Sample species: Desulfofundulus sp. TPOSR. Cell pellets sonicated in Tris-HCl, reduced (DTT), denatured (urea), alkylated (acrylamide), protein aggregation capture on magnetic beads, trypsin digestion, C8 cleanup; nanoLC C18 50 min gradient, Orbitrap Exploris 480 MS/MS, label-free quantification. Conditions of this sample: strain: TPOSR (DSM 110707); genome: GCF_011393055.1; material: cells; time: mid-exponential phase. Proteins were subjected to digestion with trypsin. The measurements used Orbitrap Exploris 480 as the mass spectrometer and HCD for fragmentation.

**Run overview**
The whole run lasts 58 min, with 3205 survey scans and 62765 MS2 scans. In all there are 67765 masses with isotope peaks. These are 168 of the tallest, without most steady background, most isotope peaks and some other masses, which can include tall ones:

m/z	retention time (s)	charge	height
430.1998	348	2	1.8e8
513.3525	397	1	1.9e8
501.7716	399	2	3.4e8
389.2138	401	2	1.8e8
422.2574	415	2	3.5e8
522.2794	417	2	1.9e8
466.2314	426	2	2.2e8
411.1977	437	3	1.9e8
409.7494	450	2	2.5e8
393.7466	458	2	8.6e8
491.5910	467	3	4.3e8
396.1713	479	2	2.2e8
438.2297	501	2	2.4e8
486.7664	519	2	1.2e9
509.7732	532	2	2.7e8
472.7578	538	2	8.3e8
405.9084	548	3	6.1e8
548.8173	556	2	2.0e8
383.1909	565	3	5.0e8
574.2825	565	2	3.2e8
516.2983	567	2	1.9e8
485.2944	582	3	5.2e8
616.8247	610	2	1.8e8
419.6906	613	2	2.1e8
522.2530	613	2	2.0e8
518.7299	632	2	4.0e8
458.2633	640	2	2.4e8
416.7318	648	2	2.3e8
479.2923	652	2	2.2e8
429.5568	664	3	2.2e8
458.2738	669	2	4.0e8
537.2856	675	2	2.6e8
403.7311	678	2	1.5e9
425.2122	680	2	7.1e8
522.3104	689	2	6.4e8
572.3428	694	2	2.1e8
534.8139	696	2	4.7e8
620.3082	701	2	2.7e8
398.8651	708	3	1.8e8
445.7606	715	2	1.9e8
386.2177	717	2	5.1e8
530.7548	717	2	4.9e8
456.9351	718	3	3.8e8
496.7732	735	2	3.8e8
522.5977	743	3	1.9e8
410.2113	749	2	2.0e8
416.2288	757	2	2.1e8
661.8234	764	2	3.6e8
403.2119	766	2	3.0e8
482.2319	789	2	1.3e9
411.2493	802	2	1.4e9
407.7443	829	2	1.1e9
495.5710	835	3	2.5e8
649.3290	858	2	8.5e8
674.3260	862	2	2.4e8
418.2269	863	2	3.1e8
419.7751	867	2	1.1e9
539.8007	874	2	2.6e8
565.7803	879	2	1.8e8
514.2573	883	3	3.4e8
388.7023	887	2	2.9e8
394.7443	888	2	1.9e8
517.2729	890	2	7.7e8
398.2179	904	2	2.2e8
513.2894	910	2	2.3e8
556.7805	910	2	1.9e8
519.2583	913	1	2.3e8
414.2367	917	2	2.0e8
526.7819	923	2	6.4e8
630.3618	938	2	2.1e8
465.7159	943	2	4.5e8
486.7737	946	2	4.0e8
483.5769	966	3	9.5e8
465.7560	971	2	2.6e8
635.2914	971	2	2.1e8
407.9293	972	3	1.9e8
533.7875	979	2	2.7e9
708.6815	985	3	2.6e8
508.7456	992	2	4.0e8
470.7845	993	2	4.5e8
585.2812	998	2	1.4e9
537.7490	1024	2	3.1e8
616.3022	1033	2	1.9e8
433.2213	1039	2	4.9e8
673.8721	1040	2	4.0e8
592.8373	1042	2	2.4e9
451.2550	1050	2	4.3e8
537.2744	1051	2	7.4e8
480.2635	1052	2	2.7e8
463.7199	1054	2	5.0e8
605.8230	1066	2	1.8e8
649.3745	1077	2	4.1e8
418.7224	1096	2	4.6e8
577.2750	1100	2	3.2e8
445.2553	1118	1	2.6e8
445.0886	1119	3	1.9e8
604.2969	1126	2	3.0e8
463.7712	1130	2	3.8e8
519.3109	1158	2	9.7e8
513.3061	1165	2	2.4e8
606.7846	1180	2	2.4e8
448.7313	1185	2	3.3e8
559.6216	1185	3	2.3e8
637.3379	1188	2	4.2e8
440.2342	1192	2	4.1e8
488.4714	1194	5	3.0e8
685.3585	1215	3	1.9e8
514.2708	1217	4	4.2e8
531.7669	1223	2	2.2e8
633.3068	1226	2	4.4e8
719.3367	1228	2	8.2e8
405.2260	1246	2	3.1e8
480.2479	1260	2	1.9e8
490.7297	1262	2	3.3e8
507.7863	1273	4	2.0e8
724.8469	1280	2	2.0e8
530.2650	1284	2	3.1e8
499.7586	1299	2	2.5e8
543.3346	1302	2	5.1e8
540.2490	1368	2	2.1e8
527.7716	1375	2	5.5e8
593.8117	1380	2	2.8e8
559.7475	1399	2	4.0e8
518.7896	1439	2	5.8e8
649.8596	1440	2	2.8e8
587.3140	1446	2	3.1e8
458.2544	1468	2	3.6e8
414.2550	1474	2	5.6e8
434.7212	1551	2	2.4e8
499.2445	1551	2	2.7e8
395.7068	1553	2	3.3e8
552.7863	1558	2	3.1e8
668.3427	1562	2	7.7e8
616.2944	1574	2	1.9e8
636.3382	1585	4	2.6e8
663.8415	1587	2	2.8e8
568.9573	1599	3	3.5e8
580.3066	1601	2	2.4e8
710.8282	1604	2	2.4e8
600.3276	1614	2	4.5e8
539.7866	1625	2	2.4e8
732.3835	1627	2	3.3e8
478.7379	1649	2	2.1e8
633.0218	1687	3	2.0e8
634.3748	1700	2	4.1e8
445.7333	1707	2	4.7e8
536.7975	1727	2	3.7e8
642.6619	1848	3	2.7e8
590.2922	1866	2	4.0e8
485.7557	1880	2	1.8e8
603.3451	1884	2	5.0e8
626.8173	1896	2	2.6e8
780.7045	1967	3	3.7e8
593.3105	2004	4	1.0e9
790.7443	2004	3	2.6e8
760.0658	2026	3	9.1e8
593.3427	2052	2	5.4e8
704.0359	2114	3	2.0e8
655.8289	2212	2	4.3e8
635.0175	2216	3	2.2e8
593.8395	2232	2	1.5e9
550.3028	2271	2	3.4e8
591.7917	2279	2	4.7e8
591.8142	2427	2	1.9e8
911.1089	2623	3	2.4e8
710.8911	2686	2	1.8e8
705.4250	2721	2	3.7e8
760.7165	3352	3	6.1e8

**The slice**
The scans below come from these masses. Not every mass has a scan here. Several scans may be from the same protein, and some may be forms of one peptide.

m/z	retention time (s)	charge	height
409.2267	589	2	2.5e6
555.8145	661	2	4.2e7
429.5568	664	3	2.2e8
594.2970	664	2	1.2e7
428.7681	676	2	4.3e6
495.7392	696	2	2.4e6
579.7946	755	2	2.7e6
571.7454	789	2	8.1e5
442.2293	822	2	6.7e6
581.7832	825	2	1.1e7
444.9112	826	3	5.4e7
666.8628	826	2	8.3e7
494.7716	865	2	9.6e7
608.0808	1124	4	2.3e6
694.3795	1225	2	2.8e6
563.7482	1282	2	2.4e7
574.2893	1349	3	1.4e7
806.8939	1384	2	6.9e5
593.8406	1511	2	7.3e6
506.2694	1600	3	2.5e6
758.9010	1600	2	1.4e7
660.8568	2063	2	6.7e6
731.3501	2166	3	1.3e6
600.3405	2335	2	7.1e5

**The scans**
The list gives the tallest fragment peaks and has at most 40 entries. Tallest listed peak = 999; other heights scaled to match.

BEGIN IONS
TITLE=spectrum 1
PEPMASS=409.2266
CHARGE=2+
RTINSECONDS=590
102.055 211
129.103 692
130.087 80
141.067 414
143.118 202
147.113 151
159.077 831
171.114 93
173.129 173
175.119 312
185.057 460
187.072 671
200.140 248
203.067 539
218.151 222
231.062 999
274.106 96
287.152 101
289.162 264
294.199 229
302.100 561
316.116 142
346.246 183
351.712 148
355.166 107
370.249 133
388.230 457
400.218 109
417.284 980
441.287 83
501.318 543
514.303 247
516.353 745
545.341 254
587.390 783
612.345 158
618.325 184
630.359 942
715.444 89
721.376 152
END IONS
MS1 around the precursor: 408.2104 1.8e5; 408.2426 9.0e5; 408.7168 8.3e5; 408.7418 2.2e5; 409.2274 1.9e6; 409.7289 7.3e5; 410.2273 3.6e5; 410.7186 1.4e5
Peptide call: DDAVAKAK - high, 99%
Fragment annotation: y1-H2O+ at 129.103 | y1-NH3+ at 130.087 | AV-CO internal at 143.118 | y1+ at 147.113 | DA-CO internal at 159.077 | AV internal at 171.114 | DA internal at 187.072 | y2-H2O+ at 200.140 | a2+ at 203.067 | y2+ at 218.151 | b2+ at 231.062 | a3+ at 274.106 | y6++ at 294.199 | b3+ at 302.100 | y3+ at 346.246 | y7++ at 351.712 | AVAK internal at 370.249 | p-H2O++ at 400.218 | y4+ at 417.284 | y5+ at 516.353 | y6+ at 587.390

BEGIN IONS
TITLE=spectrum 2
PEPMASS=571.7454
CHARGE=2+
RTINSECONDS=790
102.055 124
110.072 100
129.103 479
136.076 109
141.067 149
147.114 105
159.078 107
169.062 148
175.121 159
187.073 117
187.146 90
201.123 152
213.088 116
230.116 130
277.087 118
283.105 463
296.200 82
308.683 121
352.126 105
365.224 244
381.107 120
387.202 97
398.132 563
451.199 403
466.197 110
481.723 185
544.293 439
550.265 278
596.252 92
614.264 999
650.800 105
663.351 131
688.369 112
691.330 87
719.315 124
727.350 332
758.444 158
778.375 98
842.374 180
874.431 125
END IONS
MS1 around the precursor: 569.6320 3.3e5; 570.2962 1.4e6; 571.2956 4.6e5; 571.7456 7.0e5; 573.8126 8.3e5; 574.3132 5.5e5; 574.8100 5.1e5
Peptide call: EGNDLYREM[Oxidation] - high, 99%
Fragment annotation: a1+ at 102.055 | Y immonium at 136.076 | a2+ at 159.078 | b2-H2O+ at 169.062 | b2+ at 187.073 | y2-H2O+ at 277.087 | b3-H2O+ at 283.105 | y3-CH4SO+ at 387.202 | b4-H2O+ at 398.132 | y3+ at 451.199 | y4-CH4SO+ at 550.265 | y4-H2O+ at 596.252 | y4+ at 614.264 | y5-CH4SO+ at 663.351 | y5+ at 727.350 | y6-CH4SO+ at 778.375 | y6+ at 842.374

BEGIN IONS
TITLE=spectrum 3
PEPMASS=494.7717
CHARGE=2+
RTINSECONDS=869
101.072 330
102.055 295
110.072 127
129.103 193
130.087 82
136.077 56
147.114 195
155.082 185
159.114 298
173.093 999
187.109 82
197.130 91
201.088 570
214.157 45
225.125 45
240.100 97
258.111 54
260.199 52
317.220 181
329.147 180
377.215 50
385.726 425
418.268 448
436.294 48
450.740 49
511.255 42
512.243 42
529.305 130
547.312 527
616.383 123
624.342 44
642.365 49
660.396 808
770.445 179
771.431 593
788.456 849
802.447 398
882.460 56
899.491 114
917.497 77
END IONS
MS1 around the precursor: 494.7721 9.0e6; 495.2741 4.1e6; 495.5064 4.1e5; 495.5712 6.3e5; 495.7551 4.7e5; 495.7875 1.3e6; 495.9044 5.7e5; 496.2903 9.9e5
Peptide call: AEQLETGLK - high, 99%
Fragment annotation: Q immonium at 101.072 | E immonium at 102.055 | y1-H2O+ at 129.103 | y1-NH3+ at 130.087 | y1+ at 147.114 | a2+ at 173.093 | b2+ at 201.088 | EQ-H2O internal at 240.100 | EQ internal at 258.111 | y2+ at 260.199 | y3+ at 317.220 | b3+ at 329.147 | y7-H2O++ at 385.726 | y4+ at 418.268 | y8-NH3++ at 450.740 | y5-H2O+ at 529.305 | y5+ at 547.312 | y6+ at 660.396 | y7-H2O+ at 770.445 | y7-NH3+ at 771.431 | y7+ at 788.456 | y8-H2O+ at 899.491 | y8+ at 917.497

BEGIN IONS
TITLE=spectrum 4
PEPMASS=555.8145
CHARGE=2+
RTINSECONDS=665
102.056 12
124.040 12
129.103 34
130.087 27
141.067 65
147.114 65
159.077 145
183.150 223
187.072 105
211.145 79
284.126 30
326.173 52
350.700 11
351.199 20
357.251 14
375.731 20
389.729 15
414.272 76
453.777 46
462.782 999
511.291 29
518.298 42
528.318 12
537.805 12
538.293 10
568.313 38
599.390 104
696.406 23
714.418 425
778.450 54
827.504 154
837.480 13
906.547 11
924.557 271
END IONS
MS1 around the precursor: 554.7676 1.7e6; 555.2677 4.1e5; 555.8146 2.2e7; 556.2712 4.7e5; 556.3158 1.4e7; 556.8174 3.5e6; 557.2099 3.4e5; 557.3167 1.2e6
Peptide call: GEPIDGKGPIK - high, 99%
Fragment annotation: E immonium at 102.056 | y1-H2O+ at 129.103 | y1-NH3+ at 130.087 | y1+ at 147.114 | a2+ at 159.077 | PI-CO internal at 183.150 | b2+ at 187.072 | PI internal at 211.145 | b3+ at 284.126 | PID internal at 326.173 | y3+ at 357.251 | y4+ at 414.272 | y9-H2O++ at 453.777 | y9++ at 462.782 | PIDGK internal at 511.291 | y10-H2O++ at 518.298 | PIDGKG internal at 568.313 | y6+ at 599.390 | y7-H2O+ at 696.406 | y7+ at 714.418 | y8+ at 827.504 | y9-H2O+ at 906.547 | y9+ at 924.557

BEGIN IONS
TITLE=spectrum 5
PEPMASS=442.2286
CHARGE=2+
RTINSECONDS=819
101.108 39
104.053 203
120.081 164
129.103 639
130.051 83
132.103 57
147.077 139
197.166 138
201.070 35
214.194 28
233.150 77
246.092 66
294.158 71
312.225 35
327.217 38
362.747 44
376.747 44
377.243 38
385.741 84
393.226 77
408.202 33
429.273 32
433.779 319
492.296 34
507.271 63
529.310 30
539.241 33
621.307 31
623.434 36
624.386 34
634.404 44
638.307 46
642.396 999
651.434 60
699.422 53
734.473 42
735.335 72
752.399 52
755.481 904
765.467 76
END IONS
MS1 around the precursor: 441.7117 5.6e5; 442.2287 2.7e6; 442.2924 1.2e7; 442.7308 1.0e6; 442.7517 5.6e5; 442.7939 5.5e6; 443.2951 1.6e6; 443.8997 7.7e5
Peptide call: MNVGHVVQ - medium, 75% or anything else - very low, 25%
Fragment annotation: M immonium at 104.053 | y1-NH3+ at 130.051 | y1+ at 147.077 | b2+ at 246.092 | b5+ at 539.241 | b6+ at 638.307 | y7+ at 752.399

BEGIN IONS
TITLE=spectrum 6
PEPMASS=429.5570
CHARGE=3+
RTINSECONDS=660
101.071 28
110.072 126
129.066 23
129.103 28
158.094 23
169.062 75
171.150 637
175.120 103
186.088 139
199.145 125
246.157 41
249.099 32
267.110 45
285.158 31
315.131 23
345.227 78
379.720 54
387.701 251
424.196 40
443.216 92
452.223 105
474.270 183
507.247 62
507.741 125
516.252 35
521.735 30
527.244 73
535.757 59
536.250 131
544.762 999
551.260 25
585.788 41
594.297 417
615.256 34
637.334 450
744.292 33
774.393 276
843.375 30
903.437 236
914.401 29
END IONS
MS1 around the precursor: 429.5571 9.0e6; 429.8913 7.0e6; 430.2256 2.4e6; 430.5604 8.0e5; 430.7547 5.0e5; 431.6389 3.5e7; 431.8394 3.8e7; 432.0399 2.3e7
Peptide call: VVGQEHYEVAR - high, 99%
Fragment annotation: Q immonium at 101.071 | H immonium at 110.072 | y1-NH3+ at 158.094 | a2+ at 171.150 | y1+ at 175.120 | GQ internal at 186.088 | b2+ at 199.145 | y2+ at 246.157 | EH-H2O internal at 249.099 | EH internal at 267.110 | VGQ internal at 285.158 | GQE internal at 315.131 | y3+ at 345.227 | y6++ at 387.701 | y7-H2O++ at 443.216 | y7++ at 452.223 | y4+ at 474.270 | y8-H2O++ at 507.247 | y8-NH3++ at 507.741 | y8++ at 516.252 | y9-H2O++ at 535.757 | y9-NH3++ at 536.250 | y9++ at 544.762 | y10-NH3++ at 585.788 | y10++ at 594.297 | y5+ at 637.334 | y6+ at 774.393 | y7+ at 903.437

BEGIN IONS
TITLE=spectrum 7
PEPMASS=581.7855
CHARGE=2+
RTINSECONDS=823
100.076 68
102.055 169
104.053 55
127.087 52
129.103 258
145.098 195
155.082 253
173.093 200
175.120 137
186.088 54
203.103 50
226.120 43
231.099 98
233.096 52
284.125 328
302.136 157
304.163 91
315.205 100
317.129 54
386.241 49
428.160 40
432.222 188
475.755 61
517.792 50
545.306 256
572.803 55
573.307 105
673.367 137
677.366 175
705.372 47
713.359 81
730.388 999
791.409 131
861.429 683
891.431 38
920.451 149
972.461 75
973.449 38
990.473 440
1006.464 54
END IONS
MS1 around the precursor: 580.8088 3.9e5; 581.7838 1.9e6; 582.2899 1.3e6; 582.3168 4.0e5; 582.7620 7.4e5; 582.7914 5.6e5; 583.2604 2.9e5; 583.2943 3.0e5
Peptide call: ATEMGQLQER - high, 99%
Fragment annotation: E immonium at 102.055 | M immonium at 104.053 | a2+ at 145.098 | b2-H2O+ at 155.082 | b2+ at 173.093 | y1+ at 175.120 | GQ internal at 186.088 | TE-CO internal at 203.103 | TE internal at 231.099 | b3-H2O+ at 284.125 | b3+ at 302.136 | y2+ at 304.163 | MGQ internal at 317.129 | y3+ at 432.222 | y4+ at 545.306 | y5+ at 673.367 | y6-NH3+ at 713.359 | y6+ at 730.388 | y7+ at 861.429 | y8-H2O+ at 972.461 | y8-NH3+ at 973.449 | y8+ at 990.473

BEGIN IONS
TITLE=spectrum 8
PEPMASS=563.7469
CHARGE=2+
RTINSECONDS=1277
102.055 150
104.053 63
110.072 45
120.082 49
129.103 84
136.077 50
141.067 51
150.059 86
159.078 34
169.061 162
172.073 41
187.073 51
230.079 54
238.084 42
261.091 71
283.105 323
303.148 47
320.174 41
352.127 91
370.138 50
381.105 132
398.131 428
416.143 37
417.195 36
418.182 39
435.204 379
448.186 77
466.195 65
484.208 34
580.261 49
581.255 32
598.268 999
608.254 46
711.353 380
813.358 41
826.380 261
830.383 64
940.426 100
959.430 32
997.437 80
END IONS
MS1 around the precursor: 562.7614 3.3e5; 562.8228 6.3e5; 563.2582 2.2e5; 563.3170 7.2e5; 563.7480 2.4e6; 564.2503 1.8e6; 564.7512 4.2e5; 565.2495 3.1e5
Compared with scan 2, the neutral mass is about 16.00 Da lighter. Shared peaks include that scan's b2+. Moved by the same mass: scan 2's y3+ to 435.204, y4+ to 598.268, y5+ to 711.353, y6+ to 826.380.
Peptide call: EGNDLYREM - high, 99%
Fragment annotation: a1+ at 102.055 | M immonium at 104.053 | Y immonium at 136.077 | y1+ at 150.059 | a2+ at 159.078 | b2-H2O+ at 169.061 | GN internal at 172.073 | b2+ at 187.073 | ND internal at 230.079 | y2-H2O+ at 261.091 | b3-H2O+ at 283.105 | YR internal at 320.174 | b4-H2O+ at 398.131 | b4+ at 416.143 | y3-H2O+ at 417.195 | y3-NH3+ at 418.182 | y3+ at 435.204 | y4-H2O+ at 580.261 | y4+ at 598.268 | y5+ at 711.353 | y6+ at 826.380 | b7-H2O+ at 830.383 | y7+ at 940.426 | b8-H2O+ at 959.430 | y8+ at 997.437

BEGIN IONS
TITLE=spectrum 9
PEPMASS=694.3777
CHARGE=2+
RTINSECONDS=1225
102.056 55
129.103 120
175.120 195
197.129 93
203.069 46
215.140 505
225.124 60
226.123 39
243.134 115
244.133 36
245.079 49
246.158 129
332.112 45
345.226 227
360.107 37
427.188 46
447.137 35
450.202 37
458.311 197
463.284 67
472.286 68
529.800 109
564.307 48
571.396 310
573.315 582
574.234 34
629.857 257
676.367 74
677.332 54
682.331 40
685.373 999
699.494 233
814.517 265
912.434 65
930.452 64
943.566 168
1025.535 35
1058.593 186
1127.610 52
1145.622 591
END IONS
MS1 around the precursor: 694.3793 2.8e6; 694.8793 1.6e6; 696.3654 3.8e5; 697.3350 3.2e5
Peptide call: ELSDEDKLIVAR - high, 99%
Fragment annotation: a1+ at 102.056 | y1+ at 175.120 | SD internal at 203.069 | a2+ at 215.140 | b2-H2O+ at 225.124 | b2+ at 243.134 | DK internal at 244.133 | DE internal at 245.079 | y2+ at 246.158 | SDE internal at 332.112 | y3+ at 345.226 | DED internal at 360.107 | b4-H2O+ at 427.188 | SDED internal at 447.137 | y4+ at 458.311 | y8-H2O++ at 463.284 | y8++ at 472.286 | y9++ at 529.800 | y10-H2O++ at 564.307 | y5+ at 571.396 | y10++ at 573.315 | b5+ at 574.234 | y11++ at 629.857 | p-H2O++ at 685.373 | y6+ at 699.494 | y7+ at 814.517 | b8-H2O+ at 912.434 | b8+ at 930.452 | y8+ at 943.566 | b9-H2O+ at 1025.535 | y9+ at 1058.593 | y10-H2O+ at 1127.610 | y10+ at 1145.622

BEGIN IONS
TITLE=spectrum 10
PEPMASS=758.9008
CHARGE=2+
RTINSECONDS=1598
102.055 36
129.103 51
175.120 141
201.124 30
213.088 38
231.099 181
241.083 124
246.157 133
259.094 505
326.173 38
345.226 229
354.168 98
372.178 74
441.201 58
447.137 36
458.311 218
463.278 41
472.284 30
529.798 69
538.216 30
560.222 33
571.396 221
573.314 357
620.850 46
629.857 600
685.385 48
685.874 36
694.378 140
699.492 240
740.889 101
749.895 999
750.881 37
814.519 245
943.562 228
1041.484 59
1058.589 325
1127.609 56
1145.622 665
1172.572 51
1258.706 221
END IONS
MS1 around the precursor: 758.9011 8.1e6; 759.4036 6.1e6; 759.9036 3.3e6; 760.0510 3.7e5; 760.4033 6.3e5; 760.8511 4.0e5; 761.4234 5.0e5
Compared with scan 9, this peptide measures about 129.05 Da heavier. The peaks in common include that scan's y7+, y8+, y8++, y9+, y9++, y10+, y10++ and y11++. Shifted by that mass: scan 9's b2+ to 372.178 (b3+ here).
Peptide call: EELSDEDKLIVAR - high, 99%
Fragment annotation: a1+ at 102.055 | y1+ at 175.120 | LS internal at 201.124 | a2+ at 231.099 | b2-H2O+ at 241.083 | y2+ at 246.157 | b2+ at 259.094 | y3+ at 345.226 | b3-H2O+ at 354.168 | b3+ at 372.178 | b4-H2O+ at 441.201 | SDED internal at 447.137 | y4+ at 458.311 | y8-H2O++ at 463.278 | y8++ at 472.284 | y9++ at 529.798 | y5+ at 571.396 | y10++ at 573.314 | y11-H2O++ at 620.850 | y11++ at 629.857 | y12++ at 694.378 | y6+ at 699.492 | p-H2O++ at 749.895 | y7+ at 814.519 | y8+ at 943.562 | b9-H2O+ at 1041.484 | y9+ at 1058.589 | y10-H2O+ at 1127.609 | y10+ at 1145.622 | b10+ at 1172.572 | y11+ at 1258.706

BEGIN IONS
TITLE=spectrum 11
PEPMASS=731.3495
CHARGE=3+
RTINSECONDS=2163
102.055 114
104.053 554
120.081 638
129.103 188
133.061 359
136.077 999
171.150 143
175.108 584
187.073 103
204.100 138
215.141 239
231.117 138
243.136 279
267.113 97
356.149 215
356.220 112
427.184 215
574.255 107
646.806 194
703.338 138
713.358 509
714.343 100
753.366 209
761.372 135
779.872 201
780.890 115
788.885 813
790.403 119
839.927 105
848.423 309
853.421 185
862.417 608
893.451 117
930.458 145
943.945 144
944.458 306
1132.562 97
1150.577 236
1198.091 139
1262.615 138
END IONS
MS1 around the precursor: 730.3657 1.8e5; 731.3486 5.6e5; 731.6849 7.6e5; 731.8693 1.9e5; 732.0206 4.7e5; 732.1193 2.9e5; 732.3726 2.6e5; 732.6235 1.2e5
Peptide call: EILEGKHDDLPEEAFYMVG - fairly high, 90%
Fragment annotation: a1+ at 102.055 | M immonium at 104.053 | F immonium at 120.081 | Y immonium at 136.077 | y2+ at 175.108 | EG internal at 187.073 | a2+ at 215.141 | MV internal at 231.117 | b2+ at 243.136 | PEE internal at 356.149 | b3+ at 356.220 | PEEA internal at 427.184 | PEEAF internal at 574.255 | b13++ at 753.366 | b14-H2O++ at 779.872 | b14++ at 788.885 | b7-NH3+ at 790.403 | b15-H2O++ at 853.421 | b15++ at 862.417 | b16++ at 943.945 | b10-H2O+ at 1132.562 | b10+ at 1150.577

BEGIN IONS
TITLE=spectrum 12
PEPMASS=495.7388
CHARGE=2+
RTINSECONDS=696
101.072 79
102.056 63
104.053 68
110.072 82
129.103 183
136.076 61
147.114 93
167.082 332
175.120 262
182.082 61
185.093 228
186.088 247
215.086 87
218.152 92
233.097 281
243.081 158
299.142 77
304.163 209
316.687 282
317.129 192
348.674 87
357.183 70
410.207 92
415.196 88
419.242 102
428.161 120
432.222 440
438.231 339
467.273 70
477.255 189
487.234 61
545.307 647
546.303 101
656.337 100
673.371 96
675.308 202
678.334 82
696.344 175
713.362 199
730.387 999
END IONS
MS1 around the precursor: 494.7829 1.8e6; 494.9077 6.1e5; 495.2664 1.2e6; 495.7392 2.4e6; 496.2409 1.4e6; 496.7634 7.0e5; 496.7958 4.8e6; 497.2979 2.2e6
Relative to scan 7, the neutral mass is about 172.09 Da lighter. The peaks in common include that scan's y1+, y2+, y3+, y4+, y5+ and y6+.
Peptide call: EMGQLQER - high, 99%
Fragment annotation: Q immonium at 101.072 | a1+ at 102.056 | M immonium at 104.053 | y1+ at 175.120 | GQ internal at 186.088 | a2+ at 233.097 | b2-H2O+ at 243.081 | y2+ at 304.163 | MGQ internal at 317.129 | y6-NH3++ at 357.183 | y3-NH3+ at 415.196 | b4-H2O+ at 428.161 | y3+ at 432.222 | y4+ at 545.307 | y5-NH3+ at 656.337 | y5+ at 673.371 | y6-NH3+ at 713.362 | y6+ at 730.387

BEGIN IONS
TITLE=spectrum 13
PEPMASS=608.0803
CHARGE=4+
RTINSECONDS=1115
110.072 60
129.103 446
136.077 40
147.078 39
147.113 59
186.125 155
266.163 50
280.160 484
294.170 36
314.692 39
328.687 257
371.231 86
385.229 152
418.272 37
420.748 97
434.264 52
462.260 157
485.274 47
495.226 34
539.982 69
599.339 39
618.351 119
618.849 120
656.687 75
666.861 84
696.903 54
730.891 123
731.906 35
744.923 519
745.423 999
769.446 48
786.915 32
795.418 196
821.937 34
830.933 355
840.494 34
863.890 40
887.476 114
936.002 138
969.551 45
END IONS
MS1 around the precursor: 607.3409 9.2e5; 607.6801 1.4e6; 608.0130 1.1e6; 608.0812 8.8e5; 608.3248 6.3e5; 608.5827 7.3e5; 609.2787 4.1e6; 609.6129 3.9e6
Peptide call: HRPAPPLAEQSTRAEQLETGLK - fairly high, 90%
Fragment annotation: H immonium at 110.072 | y1-H2O+ at 129.103 | y1+ at 147.113 | b5++ at 280.160 | b2+ at 294.170 | b6++ at 328.687 | b7++ at 385.229 | y4+ at 418.272 | b8++ at 420.748 | a4+ at 434.264 | b4+ at 462.260 | b9++ at 485.274 | y18+++ at 656.687 | y12++ at 666.861 | y13++ at 730.891 | b7+ at 769.446 | y14++ at 795.418 | y15-H2O++ at 821.937 | y15++ at 830.933 | b8+ at 840.494 | y16++ at 887.476 | y17++ at 936.002

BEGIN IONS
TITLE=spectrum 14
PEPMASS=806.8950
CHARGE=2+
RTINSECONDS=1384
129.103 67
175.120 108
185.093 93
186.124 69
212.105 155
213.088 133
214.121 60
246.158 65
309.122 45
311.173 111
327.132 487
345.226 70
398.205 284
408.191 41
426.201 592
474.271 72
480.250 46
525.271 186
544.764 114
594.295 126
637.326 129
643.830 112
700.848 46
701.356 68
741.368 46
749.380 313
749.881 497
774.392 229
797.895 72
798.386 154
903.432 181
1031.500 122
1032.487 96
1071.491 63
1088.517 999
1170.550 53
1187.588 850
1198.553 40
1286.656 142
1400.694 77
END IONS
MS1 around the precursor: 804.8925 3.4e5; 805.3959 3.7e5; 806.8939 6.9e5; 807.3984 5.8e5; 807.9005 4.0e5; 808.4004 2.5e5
Compared with scan 6, the neutral mass is about 326.13 Da heavier. Shared peaks include that scan's y2+, y3+, y4+, y5+, y6+, y7+, y9++ and y10++. Shifted by that mass: that scan's b2+ to 525.271 (b5+ here).
Peptide call: DPNVVGQEHYEVAR - high, 99%
Fragment annotation: y1+ at 175.120 | a2+ at 185.093 | NV-CO internal at 186.124 | PN internal at 212.105 | b2+ at 213.088 | NV internal at 214.121 | y2+ at 246.158 | b3-H2O+ at 309.122 | PNV internal at 311.173 | b3+ at 327.132 | y3+ at 345.226 | a4+ at 398.205 | b4-H2O+ at 408.191 | b4+ at 426.201 | y4+ at 474.271 | b5+ at 525.271 | y9++ at 544.764 | y10++ at 594.295 | y5+ at 637.326 | y11++ at 643.830 | y12++ at 700.848 | y12++ iso1 at 701.356 | y13++ at 749.380 | y13++ iso1 at 749.881 | y6+ at 774.392 | p-H2O++ at 797.895 | p-NH3++ at 798.386 | y7+ at 903.432 | y8+ at 1031.500 | y9-NH3+ at 1071.491 | y9+ at 1088.517 | y10-NH3+ at 1170.550 | y10+ at 1187.588 | y11+ at 1286.656 | y12+ at 1400.694

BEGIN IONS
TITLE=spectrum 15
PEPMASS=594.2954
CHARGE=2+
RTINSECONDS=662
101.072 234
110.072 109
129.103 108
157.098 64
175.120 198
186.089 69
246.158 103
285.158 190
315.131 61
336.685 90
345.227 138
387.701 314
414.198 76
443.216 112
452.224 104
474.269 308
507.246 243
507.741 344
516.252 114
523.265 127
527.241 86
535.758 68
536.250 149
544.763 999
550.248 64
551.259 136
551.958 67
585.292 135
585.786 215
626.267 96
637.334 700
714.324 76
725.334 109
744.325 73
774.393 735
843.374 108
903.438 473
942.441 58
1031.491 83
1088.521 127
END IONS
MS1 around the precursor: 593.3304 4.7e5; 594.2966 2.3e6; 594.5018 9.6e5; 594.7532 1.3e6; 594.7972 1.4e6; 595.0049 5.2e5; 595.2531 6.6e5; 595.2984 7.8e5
Relative to scan 6, the neutral mass is about 99.07 Da lighter. The two peak together, so the shorter may have broken off the longer in the ion source. The peaks in common include that scan's y4+, y5+, y6+, y6++, y7+, y7++, y8++ and y9++.
Peptide call: VGQEHYEVAR - high, 99%
Fragment annotation: Q immonium at 101.072 | H immonium at 110.072 | a2+ at 129.103 | b2+ at 157.098 | y1+ at 175.120 | GQ internal at 186.089 | y2+ at 246.158 | b3+ at 285.158 | GQE internal at 315.131 | y3+ at 345.227 | y6++ at 387.701 | b4+ at 414.198 | y7-H2O++ at 443.216 | y7++ at 452.224 | y4+ at 474.269 | b9++ at 507.246 | y8-NH3++ at 507.741 | y8++ at 516.252 | a5+ at 523.265 | y9-H2O++ at 535.758 | y9-NH3++ at 536.250 | y9++ at 544.763 | b5+ at 551.259 | p-H2O++ at 585.292 | p-NH3++ at 585.786 | y5+ at 637.334 | b6+ at 714.324 | y6+ at 774.393 | b7+ at 843.374 | y7+ at 903.438 | b8+ at 942.441 | y8+ at 1031.491 | y9+ at 1088.521

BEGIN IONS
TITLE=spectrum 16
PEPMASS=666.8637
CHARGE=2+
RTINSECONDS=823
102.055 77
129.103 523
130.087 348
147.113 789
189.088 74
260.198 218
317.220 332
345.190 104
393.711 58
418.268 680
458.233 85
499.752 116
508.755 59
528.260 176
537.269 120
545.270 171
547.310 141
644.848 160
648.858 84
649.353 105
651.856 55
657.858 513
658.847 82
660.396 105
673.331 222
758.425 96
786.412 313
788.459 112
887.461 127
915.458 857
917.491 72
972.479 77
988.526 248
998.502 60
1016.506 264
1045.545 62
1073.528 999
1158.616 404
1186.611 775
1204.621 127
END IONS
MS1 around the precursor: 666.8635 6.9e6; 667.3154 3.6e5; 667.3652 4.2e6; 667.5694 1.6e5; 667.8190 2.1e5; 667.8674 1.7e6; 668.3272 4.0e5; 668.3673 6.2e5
Compared with scan 3, the neutral mass is about 344.18 Da heavier. The peaks in common include that scan's y1+, y2+, y3+, y4+, y5+, y6+, y7+ and y8+. Shifted by that mass: scan 3's b2+ to 545.270 (b5+ here), b3+ to 673.331 (b6+ here).
Peptide call: STRAEQLETGLK - high, 99%
Fragment annotation: E immonium at 102.055 | y1-H2O+ at 129.103 | y1-NH3+ at 130.087 | y1+ at 147.113 | b2+ at 189.088 | y2+ at 260.198 | y3+ at 317.220 | b3+ at 345.190 | b7++ at 393.711 | y4+ at 418.268 | b8++ at 458.233 | b9-H2O++ at 499.752 | b9++ at 508.755 | b10-H2O++ at 528.260 | b10++ at 537.269 | b5+ at 545.270 | y5+ at 547.310 | p-H2O++ at 657.858 | y6+ at 660.396 | b6+ at 673.331 | b7+ at 786.412 | y7+ at 788.459 | a8+ at 887.461 | b8+ at 915.458 | y8+ at 917.491 | b9-H2O+ at 998.502 | b9+ at 1016.506 | b10+ at 1073.528 | a11+ at 1158.616 | b11+ at 1186.611

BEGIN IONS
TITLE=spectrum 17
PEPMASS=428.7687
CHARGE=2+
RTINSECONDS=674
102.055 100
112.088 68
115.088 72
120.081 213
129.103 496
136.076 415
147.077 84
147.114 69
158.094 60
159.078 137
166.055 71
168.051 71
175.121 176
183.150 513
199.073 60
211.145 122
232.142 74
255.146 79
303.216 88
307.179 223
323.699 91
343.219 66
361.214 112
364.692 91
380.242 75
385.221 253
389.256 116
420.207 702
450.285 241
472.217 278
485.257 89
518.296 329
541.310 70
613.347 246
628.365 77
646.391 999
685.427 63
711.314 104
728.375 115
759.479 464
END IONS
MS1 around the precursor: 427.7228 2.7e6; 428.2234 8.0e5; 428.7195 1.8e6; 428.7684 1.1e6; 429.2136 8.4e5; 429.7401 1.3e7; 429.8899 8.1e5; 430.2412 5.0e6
Peptide call: PLKETIR - high, 98%
Fragment annotation: E immonium at 102.055 | R-NH3 immonium at 112.088 | y1-NH3+ at 158.094 | y1+ at 175.121 | a2+ at 183.150 | b2+ at 211.145 | y5++ at 323.699 | y6++ at 380.242 | y3+ at 389.256 | y4+ at 518.296 | y5+ at 646.391 | y6+ at 759.479

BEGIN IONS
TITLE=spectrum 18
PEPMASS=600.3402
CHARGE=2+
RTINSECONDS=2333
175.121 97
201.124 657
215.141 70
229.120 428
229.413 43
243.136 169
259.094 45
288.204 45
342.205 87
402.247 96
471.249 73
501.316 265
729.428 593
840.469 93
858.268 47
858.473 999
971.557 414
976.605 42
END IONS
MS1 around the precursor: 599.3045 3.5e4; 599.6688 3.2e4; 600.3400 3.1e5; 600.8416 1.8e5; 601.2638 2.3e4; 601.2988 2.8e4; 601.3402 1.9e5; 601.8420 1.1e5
Peptide call: DIIEEVVNIR - high, 99%
Fragment annotation: y1+ at 175.121 | a2+ at 201.124 | IE-CO internal at 215.141 | b2+ at 229.120 | IE internal at 243.136 | EE internal at 259.094 | y2+ at 288.204 | b3+ at 342.205 | y3+ at 402.247 | b4+ at 471.249 | y4+ at 501.316 | y6+ at 729.428 | y7-H2O+ at 840.469 | y7+ at 858.473 | y8+ at 971.557

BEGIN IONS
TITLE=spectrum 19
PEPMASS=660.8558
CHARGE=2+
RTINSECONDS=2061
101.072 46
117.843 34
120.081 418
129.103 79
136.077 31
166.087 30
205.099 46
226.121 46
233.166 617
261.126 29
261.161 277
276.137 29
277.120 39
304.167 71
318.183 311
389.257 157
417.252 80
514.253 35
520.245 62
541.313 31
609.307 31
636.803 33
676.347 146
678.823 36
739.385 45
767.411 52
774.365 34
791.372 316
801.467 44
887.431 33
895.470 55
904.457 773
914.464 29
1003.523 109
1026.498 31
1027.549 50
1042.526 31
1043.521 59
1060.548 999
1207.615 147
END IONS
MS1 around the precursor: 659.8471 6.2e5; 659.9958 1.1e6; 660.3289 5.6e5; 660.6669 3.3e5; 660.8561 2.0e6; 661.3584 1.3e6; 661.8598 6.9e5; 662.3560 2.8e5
Peptide call: LFGVIDRPEQF - high, 99%
Fragment annotation: Q immonium at 101.072 | F immonium at 120.081 | y1+ at 166.087 | FG internal at 205.099 | a2+ at 233.166 | b2+ at 261.161 | y2-H2O+ at 276.137 | y2-NH3+ at 277.120 | FGV internal at 304.167 | b3+ at 318.183 | a4+ at 389.257 | b4+ at 417.252 | y4+ at 520.245 | y5+ at 676.347 | y6+ at 791.372 | b7+ at 801.467 | y7-NH3+ at 887.431 | y7+ at 904.457 | y8+ at 1003.523 | y9-NH3+ at 1043.521 | y9+ at 1060.548 | y10+ at 1207.615

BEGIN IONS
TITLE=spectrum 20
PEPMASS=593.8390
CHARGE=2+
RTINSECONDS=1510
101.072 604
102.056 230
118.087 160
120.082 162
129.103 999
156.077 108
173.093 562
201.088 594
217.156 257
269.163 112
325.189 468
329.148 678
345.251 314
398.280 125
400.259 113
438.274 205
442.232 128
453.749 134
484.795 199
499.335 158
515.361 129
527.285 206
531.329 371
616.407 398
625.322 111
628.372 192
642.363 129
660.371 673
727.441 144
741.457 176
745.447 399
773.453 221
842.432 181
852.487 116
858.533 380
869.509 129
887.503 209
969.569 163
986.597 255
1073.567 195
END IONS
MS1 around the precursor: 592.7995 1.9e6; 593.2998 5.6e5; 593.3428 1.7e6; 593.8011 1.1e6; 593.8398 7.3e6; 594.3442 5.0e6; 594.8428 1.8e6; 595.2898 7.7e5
Against scan 3, the neutral mass is about 198.13 Da heavier. Shared peaks include that scan's b2+ and b3+. Moved by the same mass: scan 3's y1+ to 345.251 (y3+ here), y3+ to 515.361 (y5+ here), y4+ to 616.407 (y6+ here), y5+ to 745.447 (y7+ here), y6+ to 858.533 (y8+ here).
Peptide call: AEQLETGLKVV - high, 99%
Fragment annotation: Q immonium at 101.072 | E immonium at 102.056 | y1+ at 118.087 | a2+ at 173.093 | b2+ at 201.088 | y2+ at 217.156 | b3+ at 329.148 | y3+ at 345.251 | GLKV internal at 398.280 | TGLK internal at 400.259 | b4+ at 442.232 | y9-H2O++ at 484.795 | y5+ at 515.361 | y6+ at 616.407 | y7-H2O+ at 727.441 | y7+ at 745.447 | b8+ at 842.432 | y8+ at 858.533 | y9-NH3+ at 969.569 | y9+ at 986.597

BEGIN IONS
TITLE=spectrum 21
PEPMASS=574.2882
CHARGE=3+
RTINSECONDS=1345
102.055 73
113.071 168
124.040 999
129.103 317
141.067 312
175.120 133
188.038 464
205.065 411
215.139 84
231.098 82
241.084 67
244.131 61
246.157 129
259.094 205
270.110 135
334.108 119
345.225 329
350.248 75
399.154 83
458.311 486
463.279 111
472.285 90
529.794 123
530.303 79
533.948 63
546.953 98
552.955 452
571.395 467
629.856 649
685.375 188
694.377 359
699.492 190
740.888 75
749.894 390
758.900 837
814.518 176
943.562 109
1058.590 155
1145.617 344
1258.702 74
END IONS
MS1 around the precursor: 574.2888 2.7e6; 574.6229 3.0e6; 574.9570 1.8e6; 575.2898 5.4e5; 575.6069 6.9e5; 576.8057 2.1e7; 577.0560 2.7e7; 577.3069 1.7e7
Relative to scan 10, the neutral mass is about 204.06 Da heavier. Shared peaks include that scan's y8+, y8++, y9+, y9++, y10+, y11+, y11++ and y12++.
Peptide call: GM[Oxidation]EELSDEDKLIVAR - high, 99%
Fragment annotation: E immonium at 102.055 | b2-CH4SO+ at 141.067 | y1+ at 175.120 | b2+ at 205.065 | EE-CO internal at 231.098 | EE-H2O internal at 241.084 | DK internal at 244.131 | y2+ at 246.157 | EE internal at 259.094 | b3-CH4SO+ at 270.110 | b3+ at 334.108 | y3+ at 345.225 | y6++ at 350.248 | b4-CH4SO+ at 399.154 | y4+ at 458.311 | y8-H2O++ at 463.279 | y8++ at 472.285 | y9++ at 529.794 | p-CH4SO+++ at 552.955 | y5+ at 571.395 | y11++ at 629.856 | y12-H2O++ at 685.375 | y12++ at 694.377 | y6+ at 699.492 | y13-H2O++ at 749.894 | y13++ at 758.900 | y7+ at 814.518 | y8+ at 943.562 | y9+ at 1058.590 | y10+ at 1145.617 | y11+ at 1258.702

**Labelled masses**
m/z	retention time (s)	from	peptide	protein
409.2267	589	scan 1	DDAVAKAK	atpD
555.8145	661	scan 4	GEPIDGKGPIK	atpD
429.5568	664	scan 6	VVGQEHYEVAR	atpD
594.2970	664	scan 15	VGQEHYEVAR	atpD
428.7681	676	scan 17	PLKETIR	atpD
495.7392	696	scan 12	EMGQLQER	atpD
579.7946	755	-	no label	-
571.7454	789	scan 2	EGNDLYREM[Oxidation]	atpD
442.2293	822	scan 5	MNVGHVVQ (uncertain)	atpD, if the peptide is right
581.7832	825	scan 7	ATEMGQLQER	atpD
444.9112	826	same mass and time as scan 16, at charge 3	STRAEQLETGLK	atpD
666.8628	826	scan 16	STRAEQLETGLK	atpD
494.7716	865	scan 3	AEQLETGLK	atpD
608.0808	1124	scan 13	HRPAPPLAEQSTRAEQLETGLK	atpD
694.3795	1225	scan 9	ELSDEDKLIVAR	atpD
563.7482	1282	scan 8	EGNDLYREM	atpD
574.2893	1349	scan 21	GM[Oxidation]EELSDEDKLIVAR	atpD
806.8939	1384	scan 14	DPNVVGQEHYEVAR	atpD
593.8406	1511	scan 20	AEQLETGLKVV	atpD
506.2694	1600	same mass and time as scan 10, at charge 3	EELSDEDKLIVAR	atpD
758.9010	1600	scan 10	EELSDEDKLIVAR	atpD
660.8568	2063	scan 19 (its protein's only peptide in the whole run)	LFGVIDRPEQF	Iron-sulfur cluster carrier protein (A0A1M6I8I4) (rests on one peptide)
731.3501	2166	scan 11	EILEGKHDDLPEEAFYMVG	atpD
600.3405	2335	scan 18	DIIEEVVNIR	mnmE

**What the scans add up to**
- Scans 1, 2, 3, 4, 6, 7, 8, 9, 10, 11, 12, 13, 14, 15, 16, 17, 20 and 21: 17 peptides of ATP synthase subunit beta (atpD, A0A1M6HP77, Desulfofundulus thermosubterraneus). These scans cover residues 94-104, 112-135, 187-195, 275-284, 348-361, 381-395, 422-428, 432-450 and 453-460 of its 467 residues. Scan 5 may belong here too.